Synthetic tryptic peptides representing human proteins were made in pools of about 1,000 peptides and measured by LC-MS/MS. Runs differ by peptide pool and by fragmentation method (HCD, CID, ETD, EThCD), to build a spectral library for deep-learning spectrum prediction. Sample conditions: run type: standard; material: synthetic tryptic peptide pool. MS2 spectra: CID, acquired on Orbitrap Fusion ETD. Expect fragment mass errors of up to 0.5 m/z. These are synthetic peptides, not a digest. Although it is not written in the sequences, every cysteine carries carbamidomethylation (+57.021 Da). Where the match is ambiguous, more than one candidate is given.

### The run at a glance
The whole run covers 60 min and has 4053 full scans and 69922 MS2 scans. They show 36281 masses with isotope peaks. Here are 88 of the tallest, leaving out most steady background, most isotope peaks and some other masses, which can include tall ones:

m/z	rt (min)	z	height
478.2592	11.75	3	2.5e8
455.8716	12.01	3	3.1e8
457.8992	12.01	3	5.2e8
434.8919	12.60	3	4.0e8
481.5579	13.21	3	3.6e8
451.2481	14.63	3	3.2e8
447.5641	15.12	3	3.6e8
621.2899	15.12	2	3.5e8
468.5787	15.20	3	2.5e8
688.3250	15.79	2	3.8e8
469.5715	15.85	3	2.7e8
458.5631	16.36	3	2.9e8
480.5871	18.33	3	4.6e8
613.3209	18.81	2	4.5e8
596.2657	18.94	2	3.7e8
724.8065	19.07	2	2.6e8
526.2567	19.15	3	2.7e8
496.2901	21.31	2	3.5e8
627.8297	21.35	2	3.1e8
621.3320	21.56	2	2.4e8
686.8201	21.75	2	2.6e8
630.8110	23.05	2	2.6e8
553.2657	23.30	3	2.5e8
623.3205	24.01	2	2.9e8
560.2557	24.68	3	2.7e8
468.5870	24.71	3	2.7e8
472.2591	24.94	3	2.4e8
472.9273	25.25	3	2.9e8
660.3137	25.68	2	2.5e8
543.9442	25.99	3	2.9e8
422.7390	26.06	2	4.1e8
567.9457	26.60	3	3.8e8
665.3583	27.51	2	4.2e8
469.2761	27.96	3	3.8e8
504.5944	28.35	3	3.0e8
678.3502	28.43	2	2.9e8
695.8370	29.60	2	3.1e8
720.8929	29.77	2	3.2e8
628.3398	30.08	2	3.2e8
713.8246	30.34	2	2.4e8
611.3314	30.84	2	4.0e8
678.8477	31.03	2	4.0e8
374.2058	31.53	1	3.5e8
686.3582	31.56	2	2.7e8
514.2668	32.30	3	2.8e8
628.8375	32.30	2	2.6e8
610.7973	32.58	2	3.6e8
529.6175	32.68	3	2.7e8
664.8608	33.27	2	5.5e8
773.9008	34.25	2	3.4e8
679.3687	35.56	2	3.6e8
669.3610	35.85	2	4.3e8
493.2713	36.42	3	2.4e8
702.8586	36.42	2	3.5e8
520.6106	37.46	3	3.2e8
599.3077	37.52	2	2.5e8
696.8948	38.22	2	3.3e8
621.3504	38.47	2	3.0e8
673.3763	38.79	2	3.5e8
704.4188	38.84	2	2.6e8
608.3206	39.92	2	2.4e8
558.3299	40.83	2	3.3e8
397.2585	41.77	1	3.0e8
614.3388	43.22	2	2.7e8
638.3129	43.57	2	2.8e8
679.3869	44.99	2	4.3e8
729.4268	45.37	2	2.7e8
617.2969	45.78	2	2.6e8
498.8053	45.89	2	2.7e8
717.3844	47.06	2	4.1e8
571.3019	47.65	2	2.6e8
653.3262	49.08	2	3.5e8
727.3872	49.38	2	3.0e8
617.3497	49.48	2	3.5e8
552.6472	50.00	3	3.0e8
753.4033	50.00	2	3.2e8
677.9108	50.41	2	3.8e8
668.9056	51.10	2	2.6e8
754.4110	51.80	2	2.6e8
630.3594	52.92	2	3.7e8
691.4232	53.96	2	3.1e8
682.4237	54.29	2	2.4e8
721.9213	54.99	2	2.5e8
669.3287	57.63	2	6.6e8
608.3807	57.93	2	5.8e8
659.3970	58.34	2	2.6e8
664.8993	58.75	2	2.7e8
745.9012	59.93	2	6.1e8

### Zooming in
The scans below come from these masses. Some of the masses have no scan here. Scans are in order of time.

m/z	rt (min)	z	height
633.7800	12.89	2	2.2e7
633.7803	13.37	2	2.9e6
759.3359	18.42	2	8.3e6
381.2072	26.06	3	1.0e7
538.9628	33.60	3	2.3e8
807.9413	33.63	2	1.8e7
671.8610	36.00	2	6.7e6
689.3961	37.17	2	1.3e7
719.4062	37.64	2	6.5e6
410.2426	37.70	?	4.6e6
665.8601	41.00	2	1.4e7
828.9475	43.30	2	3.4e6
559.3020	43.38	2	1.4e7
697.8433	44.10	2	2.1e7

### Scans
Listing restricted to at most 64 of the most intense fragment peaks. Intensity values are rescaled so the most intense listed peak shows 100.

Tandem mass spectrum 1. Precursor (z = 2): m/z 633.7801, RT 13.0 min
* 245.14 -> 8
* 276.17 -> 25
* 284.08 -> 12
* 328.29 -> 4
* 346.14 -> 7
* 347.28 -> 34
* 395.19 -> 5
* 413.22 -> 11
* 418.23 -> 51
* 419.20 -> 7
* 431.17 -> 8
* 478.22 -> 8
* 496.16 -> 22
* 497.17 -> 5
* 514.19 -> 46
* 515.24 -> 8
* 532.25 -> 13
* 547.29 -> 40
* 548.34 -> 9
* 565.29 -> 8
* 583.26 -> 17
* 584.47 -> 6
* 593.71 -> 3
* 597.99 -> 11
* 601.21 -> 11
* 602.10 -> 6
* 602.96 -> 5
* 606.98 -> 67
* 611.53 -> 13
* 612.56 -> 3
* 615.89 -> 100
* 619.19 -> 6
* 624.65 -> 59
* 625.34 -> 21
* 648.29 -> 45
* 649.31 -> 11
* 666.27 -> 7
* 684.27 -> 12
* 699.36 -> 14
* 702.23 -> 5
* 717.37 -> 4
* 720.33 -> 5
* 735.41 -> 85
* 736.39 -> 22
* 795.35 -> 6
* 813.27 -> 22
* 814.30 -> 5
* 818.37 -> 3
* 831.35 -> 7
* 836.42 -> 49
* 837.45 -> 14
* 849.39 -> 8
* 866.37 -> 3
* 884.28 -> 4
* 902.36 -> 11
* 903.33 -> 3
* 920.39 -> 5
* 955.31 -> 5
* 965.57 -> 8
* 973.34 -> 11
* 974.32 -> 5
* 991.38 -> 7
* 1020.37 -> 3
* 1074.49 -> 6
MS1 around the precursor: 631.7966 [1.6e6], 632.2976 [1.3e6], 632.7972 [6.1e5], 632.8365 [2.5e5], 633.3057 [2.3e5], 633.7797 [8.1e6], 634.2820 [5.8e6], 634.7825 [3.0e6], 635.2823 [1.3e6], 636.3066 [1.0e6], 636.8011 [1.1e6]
Match: EGDETSTEAATR (99%)
Fragment annotation: y7 735.41, prec-18^2 624.65, y4 418.23, y8 836.42, b5-18 514.19, y6 648.29, y5 547.29, y3 347.28, y2 276.17, y7 13C 736.39, y8 13C 837.45, b5 532.25, b3-18 284.08, b10-18 973.34, b9-18 902.36, b4-18 413.22, y6 13C 649.31, b6-18 601.21, y5 13C 548.34, b4 431.17, b5-18 13C 515.24, b8 849.39, y9 965.57, b8-18 831.35, b10 991.38, y4 13C 419.20, b11-18 1074.49, b6 619.19, b9 920.39, b7-18 702.23, b10-18 13C 974.32, b7 720.33, y7-18 717.37, y8-18 818.37, b9-18 13C 903.33

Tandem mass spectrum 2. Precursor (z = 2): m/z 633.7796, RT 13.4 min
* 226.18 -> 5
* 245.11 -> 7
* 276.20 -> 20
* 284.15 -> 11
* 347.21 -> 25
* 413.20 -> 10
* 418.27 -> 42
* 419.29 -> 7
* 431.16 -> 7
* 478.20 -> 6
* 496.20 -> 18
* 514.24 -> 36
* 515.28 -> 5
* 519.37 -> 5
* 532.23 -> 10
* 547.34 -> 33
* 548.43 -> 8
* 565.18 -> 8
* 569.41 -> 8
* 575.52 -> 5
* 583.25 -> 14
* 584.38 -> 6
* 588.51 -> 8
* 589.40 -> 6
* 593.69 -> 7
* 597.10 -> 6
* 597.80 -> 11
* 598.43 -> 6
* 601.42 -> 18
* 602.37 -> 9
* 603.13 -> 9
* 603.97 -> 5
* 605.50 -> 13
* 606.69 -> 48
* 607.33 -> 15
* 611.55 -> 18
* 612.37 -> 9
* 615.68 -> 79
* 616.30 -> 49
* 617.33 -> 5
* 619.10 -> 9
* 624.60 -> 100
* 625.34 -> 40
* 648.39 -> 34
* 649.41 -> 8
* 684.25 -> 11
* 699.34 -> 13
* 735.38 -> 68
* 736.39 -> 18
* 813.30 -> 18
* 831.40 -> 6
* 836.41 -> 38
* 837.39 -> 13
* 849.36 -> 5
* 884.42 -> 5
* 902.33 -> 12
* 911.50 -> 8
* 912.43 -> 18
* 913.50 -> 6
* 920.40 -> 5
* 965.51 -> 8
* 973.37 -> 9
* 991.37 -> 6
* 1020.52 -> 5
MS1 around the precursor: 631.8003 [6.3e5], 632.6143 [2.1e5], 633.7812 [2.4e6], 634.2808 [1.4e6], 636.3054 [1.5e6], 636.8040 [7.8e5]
The same precursor as scan 1 and at about the same time. Recurring here: that scan's y2, y3, y4, y5, y6, y7, y8 and y9.
Match: EGDETSTEAATR (99%)
Fragment annotation: prec-18^2 624.60, y7 735.38, y4 418.27, y8 836.41, b5-18 514.24, y6 648.39, y5 547.34, y3 347.21, y2 276.20, y7 13C 736.39, y8 13C 837.39, b9-18 902.33, b3-18 284.15, b4-18 413.20, b5 532.23, b6 619.10, b10-18 973.37, y5 13C 548.43, y6 13C 649.41, y11^2 569.41, y9 965.51, b4 431.16, y4 13C 419.29, b8-18 831.40, b10 991.37, b8 849.36, b5-18 13C 515.28, b9 920.40

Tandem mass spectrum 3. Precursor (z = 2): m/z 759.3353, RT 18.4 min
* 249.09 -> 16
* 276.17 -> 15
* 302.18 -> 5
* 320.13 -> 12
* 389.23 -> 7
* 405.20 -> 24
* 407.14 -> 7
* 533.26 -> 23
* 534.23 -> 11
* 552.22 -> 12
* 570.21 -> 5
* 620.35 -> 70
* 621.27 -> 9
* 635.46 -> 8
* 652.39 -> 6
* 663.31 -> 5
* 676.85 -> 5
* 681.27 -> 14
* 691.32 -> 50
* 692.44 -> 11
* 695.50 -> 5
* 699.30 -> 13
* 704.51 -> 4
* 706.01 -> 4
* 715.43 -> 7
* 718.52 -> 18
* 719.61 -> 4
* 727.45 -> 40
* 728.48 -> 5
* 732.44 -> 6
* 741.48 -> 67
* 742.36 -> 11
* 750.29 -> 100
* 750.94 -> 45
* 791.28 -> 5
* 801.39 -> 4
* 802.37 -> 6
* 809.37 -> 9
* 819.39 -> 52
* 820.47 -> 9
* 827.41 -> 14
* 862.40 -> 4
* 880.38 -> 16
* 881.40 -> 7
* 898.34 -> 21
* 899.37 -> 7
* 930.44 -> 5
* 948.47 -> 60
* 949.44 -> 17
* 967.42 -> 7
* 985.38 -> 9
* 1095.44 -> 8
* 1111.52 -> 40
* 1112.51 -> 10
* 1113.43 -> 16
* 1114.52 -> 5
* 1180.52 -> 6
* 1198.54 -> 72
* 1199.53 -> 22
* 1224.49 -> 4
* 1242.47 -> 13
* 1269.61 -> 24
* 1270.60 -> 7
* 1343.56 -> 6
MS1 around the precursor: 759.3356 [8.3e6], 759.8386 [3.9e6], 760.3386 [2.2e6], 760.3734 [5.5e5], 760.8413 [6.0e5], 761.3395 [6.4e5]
Match: M(+15.99)TASYEQASQETR (99%)
Fragment annotation: prec-18^2 750.29, y10 1198.54, y5 620.35, y8 948.47, y7 819.39, y6 691.32, y9 1111.52, y11 1269.61, y3 405.20, y4 533.26, y10 13C 1199.53, b8 898.34, y8 13C 949.44, b2 249.09, b10 1113.43, b8-18 880.38, y2 276.17, b7 827.41, b6-18 681.27, b6 699.30, b11 1242.47, b5-18 552.22, b3 320.13, y6 13C 692.44, y9 13C 1112.51, y7 13C 820.47, y5 13C 621.27, b9 985.38, b7-18 809.37, b10-18 1095.44, y11^2 635.46, b9-18 967.42, b4 407.14, b8 13C 899.37, y11 13C 1270.60, b4-18 389.23, b12 1343.56, y7-17 802.37, y10-18 1180.52, y8-18 930.44, b5 570.21, y12-18^2 676.85, b10 13C 1114.52, b3-18 302.18, y7-18 801.39, b11-18 1224.49

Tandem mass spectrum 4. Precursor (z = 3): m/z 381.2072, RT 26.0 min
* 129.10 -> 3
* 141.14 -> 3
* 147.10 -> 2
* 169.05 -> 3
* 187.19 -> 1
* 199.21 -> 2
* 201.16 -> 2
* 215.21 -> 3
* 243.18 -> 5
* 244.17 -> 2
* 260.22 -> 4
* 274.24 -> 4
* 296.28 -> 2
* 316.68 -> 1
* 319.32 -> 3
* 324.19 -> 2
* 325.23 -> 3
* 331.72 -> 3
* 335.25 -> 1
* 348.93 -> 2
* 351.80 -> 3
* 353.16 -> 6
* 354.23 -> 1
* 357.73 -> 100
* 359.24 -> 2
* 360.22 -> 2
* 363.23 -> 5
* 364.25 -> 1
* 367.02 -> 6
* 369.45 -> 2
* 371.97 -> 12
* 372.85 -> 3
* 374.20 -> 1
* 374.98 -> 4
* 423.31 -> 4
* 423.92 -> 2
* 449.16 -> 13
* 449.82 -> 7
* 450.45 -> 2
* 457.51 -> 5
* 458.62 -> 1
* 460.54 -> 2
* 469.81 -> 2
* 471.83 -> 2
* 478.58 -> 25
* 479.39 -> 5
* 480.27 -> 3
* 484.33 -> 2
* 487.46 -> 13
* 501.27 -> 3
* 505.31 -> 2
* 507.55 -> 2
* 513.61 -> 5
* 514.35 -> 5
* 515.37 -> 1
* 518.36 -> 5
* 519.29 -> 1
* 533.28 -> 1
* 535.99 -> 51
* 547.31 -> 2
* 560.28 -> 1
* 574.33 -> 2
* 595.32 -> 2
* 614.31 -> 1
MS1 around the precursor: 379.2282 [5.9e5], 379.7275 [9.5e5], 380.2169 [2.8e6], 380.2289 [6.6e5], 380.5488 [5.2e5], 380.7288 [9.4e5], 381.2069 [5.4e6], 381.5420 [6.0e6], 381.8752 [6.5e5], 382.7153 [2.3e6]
Match: APQIHDLYGK (99%)
Fragment annotation: y9^3 357.73, y9^2 535.99, y8-18^2 or y8-17^2 478.58, y8^2 487.46, b5^2 274.24, y7^2 423.31, b2 169.05, b6^2 331.72, a2 141.14, y5 595.32

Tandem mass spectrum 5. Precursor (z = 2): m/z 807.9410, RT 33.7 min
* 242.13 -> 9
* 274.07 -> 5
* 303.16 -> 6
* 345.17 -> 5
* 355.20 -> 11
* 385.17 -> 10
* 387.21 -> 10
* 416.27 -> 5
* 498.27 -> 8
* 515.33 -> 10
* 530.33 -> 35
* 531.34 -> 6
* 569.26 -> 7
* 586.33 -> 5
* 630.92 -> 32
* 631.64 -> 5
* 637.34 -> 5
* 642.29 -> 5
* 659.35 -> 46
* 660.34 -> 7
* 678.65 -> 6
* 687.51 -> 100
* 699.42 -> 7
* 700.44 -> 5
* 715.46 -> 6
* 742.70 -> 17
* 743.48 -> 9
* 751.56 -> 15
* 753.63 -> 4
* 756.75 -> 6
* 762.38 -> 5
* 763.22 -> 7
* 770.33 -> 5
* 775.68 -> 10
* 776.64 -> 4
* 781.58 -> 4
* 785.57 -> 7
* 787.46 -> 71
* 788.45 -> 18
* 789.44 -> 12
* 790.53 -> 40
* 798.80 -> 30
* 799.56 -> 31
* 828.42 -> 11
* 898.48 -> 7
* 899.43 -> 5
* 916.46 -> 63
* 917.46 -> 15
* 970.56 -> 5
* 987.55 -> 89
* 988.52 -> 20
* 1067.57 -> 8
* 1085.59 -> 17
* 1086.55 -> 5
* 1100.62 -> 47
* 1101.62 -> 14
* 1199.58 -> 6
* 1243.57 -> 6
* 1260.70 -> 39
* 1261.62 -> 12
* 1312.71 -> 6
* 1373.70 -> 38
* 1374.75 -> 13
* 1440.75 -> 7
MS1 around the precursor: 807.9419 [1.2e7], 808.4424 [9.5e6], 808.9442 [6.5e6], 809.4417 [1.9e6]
Match: LQLCLAEKENLQR (99%)
Fragment annotation: y11^2 687.51, y8 987.55, y6 787.46, y7 916.46, y9 1100.62, y5 659.35, y10 1260.70, y11 1373.70, y4 530.33, y10^2 630.92, prec-18^2 798.80, y8 13C 988.52, y6 13C 788.45, b9 1085.59, y12^2 751.56, y7 13C 917.46, y9 13C 1101.62, y11 13C 1374.75, y10 13C 1261.62, b3 355.20, b7 828.42, b4 515.33, y6-18^2 385.17, b2 242.13, b4-17 498.27, b9-18 1067.57, b12 1440.75, b6 699.42, y5 13C 660.34, y7-18 898.48, b11 1312.71, b10 1199.58, y2 303.16, y10-17 1243.57, y4 13C 531.34, y8-17 970.56, y6-17 770.33, y3 416.27, b9 13C 1086.55, y5-17 642.29

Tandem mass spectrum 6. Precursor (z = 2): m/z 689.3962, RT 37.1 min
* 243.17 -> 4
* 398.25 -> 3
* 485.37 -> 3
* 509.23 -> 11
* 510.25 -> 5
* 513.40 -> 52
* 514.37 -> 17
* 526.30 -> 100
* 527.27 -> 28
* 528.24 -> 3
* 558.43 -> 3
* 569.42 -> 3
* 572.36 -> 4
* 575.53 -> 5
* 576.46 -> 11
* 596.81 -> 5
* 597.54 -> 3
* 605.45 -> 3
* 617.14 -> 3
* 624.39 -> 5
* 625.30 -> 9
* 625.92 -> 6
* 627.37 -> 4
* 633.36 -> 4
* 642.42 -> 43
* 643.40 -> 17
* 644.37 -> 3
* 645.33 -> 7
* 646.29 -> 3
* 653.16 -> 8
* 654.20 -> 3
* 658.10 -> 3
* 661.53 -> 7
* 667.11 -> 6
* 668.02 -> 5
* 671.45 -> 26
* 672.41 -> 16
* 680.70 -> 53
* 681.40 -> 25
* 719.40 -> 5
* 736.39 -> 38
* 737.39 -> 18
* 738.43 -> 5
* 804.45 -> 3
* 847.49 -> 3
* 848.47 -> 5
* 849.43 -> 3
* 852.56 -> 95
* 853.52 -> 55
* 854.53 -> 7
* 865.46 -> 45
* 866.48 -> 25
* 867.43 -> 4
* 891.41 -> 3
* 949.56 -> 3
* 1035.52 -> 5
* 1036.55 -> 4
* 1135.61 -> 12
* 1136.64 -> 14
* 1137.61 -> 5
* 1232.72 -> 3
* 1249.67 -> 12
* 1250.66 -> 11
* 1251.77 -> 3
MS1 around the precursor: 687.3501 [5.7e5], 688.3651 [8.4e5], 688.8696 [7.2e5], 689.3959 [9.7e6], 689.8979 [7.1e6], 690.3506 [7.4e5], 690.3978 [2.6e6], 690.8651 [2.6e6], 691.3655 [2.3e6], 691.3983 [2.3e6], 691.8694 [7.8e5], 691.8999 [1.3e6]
Match: unknown

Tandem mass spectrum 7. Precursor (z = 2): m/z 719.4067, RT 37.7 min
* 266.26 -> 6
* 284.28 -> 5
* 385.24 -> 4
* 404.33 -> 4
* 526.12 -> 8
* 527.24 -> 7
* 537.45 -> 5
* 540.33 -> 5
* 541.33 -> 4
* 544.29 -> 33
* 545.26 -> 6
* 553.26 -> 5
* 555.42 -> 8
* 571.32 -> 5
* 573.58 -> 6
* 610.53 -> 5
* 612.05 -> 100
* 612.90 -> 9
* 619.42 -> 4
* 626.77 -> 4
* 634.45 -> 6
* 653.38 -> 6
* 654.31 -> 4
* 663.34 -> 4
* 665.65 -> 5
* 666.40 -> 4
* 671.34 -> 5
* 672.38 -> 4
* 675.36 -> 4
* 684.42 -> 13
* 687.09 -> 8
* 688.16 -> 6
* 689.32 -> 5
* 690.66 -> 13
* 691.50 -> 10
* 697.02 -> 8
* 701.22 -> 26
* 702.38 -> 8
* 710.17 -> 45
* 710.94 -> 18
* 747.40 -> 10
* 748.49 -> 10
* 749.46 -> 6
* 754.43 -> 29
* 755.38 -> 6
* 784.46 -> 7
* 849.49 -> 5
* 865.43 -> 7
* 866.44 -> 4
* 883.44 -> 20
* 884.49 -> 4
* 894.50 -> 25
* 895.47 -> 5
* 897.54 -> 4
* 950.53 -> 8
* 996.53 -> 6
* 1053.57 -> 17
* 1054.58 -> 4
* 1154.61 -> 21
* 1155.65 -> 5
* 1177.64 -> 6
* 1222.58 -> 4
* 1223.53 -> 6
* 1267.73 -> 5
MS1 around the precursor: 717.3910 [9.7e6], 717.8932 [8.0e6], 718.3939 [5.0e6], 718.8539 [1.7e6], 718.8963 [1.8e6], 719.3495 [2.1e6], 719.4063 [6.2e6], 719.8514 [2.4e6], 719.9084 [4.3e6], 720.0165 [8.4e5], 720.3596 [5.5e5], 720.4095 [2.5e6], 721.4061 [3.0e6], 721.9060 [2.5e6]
Match: (+42.01)-KITGIEPLPGENK (90%)
Fragment annotation: prec-18^2 710.17, y5 544.29, y7 754.43, b8 894.50, y11 1154.61, y8 883.44, y10 1053.57, b6 684.42, b5 555.42, y8-18 865.43, b2-18 266.26, b11 1177.64, y7 13C 755.38, y12^2 634.45, y9 996.53, y5 13C 545.26, b8 13C 895.47, y12 1267.73, b2 284.28, b5-18 537.45, y11 13C 1155.65, y10 13C 1054.58, y8 13C 884.49, b3 385.24

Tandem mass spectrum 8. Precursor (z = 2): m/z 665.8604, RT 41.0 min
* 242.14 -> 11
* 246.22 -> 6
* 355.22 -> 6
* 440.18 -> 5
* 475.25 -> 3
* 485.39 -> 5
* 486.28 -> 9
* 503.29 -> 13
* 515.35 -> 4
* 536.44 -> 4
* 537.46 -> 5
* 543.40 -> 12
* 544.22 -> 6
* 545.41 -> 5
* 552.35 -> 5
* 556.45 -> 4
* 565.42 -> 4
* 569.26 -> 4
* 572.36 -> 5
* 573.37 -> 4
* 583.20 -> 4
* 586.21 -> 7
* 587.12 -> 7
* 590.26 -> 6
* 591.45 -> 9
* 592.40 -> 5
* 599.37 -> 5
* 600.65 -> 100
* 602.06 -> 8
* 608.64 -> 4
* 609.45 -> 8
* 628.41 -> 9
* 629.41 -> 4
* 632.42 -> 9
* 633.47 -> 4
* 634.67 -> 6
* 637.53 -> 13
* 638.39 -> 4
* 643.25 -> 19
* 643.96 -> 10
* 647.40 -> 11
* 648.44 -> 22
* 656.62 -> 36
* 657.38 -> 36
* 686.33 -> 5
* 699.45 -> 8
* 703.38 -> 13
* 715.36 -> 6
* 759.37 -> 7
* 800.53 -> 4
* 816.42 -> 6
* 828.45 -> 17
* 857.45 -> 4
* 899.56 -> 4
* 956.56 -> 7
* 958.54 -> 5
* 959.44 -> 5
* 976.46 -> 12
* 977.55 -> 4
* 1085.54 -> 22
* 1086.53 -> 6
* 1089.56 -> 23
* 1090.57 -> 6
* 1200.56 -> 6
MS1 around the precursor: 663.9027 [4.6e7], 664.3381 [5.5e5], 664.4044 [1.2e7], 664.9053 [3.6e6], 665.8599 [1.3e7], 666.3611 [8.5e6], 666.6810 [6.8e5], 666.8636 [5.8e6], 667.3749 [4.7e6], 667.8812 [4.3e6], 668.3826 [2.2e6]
Relative to scan 5, this peptide measures about 284.16 Da lighter. Recurring here: scan 5's b2, b3, b4, b6, b7 and b9. Moved by the same mass: scan 5's y4 to 246.22 (y2 here), y6 to 503.29 (y4 here), y7 to 632.42 (y5 here), y8 to 703.38 (y6 here), y9 to 816.42 (y7 here).
Match: LQLCLAEKENL (99%)
Fragment annotation: b10^2 or y10-18^2 600.65, prec-18^2 656.62, y9 1089.56, b9 1085.54, b7 828.45, y6 703.38, y4 503.29, y8 976.46, b9^2 543.40, b2 242.14, b5 628.41, y5 632.42, y4-17 486.28, y10^2 609.45, b6 699.45, b8 956.56, b3 355.22, y2 246.22, y9 13C 1090.57, b9 13C 1086.53, y7 816.42, y10-17 1200.56, y6-17 686.33, y8-17 959.44, y8-18 958.54, b5 13C 629.41, b4 515.35, y5 13C 633.47, y8 13C 977.55

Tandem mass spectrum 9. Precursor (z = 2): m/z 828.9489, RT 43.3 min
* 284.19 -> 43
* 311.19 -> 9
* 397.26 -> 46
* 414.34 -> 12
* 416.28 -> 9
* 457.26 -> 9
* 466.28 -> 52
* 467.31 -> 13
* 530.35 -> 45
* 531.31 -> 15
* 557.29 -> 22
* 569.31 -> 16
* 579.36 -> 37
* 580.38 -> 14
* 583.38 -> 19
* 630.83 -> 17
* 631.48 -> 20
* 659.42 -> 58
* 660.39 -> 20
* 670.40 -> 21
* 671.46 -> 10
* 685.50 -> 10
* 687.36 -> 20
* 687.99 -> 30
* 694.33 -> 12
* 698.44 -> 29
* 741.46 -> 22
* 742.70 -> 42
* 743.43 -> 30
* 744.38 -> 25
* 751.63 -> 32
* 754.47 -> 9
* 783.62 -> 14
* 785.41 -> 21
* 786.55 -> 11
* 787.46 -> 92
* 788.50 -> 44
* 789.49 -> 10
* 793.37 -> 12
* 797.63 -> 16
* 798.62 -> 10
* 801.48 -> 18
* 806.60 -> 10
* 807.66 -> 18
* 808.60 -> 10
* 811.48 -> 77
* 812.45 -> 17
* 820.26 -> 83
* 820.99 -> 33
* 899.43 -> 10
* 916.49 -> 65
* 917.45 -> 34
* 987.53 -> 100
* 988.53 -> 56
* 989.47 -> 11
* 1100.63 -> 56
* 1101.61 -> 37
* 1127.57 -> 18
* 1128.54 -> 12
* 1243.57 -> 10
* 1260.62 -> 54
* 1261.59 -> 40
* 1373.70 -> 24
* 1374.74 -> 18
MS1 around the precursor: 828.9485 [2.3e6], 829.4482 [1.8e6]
Relative to scan 5, this peptide measures about 42.02 Da heavier. Recurring here: scan 5's y7, y8, y9, y10, y10^2, y11, y11^2 and y12^2. Moved by the same mass: that scan's b2 to 284.19, b3 to 397.26, b4 to 557.29, b6 to 741.46, b9 to 1127.57.
Match: (+42.01)-LQLCLAEKENLQR (90%)
Fragment annotation: y8 987.53, y6 787.46, prec-18^2 820.26, y7 916.49, y5 659.42, y9 1100.63, y8 13C 988.53, y10 1260.62, b3 397.26, y4 530.35, y6 13C 788.50, b2 284.19, y10 13C 1261.59, y9 13C 1101.61, y7 13C 917.45, y12^2 751.63, y11 1373.70, b6 741.46, b4 557.29, b5 670.40, y11^2 687.36, y5 13C 660.39, b9 1127.57, y11 13C 1374.74, y10^2 630.83, y4 13C 531.31, b9 13C 1128.54, b5 13C 671.46, y7-17 899.43, y3 416.28

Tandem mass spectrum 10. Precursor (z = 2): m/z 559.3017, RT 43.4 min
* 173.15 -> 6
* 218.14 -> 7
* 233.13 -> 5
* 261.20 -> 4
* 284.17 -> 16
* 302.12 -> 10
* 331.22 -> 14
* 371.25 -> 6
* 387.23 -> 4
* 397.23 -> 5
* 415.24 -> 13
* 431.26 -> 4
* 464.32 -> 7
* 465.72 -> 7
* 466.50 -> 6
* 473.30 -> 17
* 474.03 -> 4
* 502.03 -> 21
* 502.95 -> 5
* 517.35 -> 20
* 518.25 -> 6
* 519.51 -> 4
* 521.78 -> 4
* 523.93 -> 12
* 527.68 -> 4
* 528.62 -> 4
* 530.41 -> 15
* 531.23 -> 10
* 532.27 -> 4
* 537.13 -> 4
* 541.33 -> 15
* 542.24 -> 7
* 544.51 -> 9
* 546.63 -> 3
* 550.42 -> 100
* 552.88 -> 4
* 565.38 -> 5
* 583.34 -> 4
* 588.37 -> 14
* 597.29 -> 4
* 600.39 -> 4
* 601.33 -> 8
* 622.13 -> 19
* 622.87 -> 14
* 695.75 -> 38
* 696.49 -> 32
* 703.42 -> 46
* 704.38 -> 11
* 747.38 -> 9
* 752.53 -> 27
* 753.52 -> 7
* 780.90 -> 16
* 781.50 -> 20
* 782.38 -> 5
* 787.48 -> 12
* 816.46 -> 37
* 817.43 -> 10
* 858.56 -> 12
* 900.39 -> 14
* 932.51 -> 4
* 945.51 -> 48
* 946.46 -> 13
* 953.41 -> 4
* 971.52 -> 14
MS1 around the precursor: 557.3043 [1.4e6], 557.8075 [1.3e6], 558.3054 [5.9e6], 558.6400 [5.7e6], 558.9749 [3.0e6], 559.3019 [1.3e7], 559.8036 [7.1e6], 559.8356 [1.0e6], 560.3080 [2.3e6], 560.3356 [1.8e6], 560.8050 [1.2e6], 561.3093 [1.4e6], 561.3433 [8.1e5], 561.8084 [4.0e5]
Match: ATELDAWLAK (99%)
Fragment annotation: prec-18^2 550.42, y8 945.51, y6 703.42, y7 816.46, y4 517.35, y8^2 473.30, b3-18 284.17, b5 530.41, b8 900.39, y3 331.22, y5 588.37, b9 971.52, b4 415.24, y8 13C 946.46, b7 787.48, y9^2 523.93, y6 13C 704.38, y7 13C 817.43, b3 302.12, b6 601.33, y2 218.14, b2 173.15, y4 13C 518.25, b4-18 397.23, a4 387.23, b6-18 583.34, b9-18 953.41

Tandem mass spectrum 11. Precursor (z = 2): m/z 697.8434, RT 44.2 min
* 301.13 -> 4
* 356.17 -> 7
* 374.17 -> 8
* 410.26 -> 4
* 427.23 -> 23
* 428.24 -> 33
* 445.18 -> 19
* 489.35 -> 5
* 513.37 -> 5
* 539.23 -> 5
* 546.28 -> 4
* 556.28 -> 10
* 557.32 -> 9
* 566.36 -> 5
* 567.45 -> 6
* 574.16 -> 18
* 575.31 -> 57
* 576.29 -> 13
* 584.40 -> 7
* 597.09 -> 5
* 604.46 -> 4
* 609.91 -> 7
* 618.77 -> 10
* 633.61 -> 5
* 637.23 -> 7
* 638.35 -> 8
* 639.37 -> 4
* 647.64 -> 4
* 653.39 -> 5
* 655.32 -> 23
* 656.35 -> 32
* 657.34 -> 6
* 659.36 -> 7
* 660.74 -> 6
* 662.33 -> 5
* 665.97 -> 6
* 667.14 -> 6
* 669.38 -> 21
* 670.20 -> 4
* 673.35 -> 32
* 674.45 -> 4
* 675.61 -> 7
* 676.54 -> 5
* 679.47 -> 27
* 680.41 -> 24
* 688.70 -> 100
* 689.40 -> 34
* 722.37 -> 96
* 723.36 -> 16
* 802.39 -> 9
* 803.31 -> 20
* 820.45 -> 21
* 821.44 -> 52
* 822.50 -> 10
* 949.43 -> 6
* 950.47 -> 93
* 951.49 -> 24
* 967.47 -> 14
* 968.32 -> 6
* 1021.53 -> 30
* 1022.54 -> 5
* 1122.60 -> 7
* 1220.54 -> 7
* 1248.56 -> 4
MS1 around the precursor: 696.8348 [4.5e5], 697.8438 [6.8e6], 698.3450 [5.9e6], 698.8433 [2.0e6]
Match: ASNTAEVFFD(-18.01)GVR (85%); else other (15%)
Fragment annotation: prec-18^2 688.70, y6 722.37, y8 950.47, y5 575.31, y7 821.44, y4 428.24, b7 673.35, b7-17 656.35, y9 1021.53, y8 13C 951.49, b5-18 427.23, b7-18 655.32, b8 820.45, b8-17 803.31, b5 445.18, b6 574.16, y6 13C 723.36, b9 967.47, y5 13C 576.29, b6-18 556.28, y7 13C 822.50, y11^2 618.77, b8-18 802.39, b4 374.17, y10 1122.60, b4-18 356.17, b12 1220.54, b7-17 13C 657.34, b9-18 949.43, b9 13C 968.32, y12^2 662.33, y9 13C 1022.54, b7 13C 674.45, a6 546.28, y4-18 410.26

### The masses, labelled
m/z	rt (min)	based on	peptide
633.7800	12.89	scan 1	EGDETSTEAATR
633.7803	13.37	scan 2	EGDETSTEAATR
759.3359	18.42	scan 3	M(+15.99)TASYEQASQETR
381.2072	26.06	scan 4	APQIHDLYGK
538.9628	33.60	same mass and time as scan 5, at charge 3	LQLCLAEKENLQR
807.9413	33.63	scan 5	LQLCLAEKENLQR
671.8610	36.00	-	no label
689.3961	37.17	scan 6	no label
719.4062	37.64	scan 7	(+42.01)-KITGIEPLPGENK
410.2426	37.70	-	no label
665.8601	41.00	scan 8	LQLCLAEKENL
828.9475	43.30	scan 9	(+42.01)-LQLCLAEKENLQR
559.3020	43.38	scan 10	ATELDAWLAK
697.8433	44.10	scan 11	ASNTAEVFFD(-18.01)GVR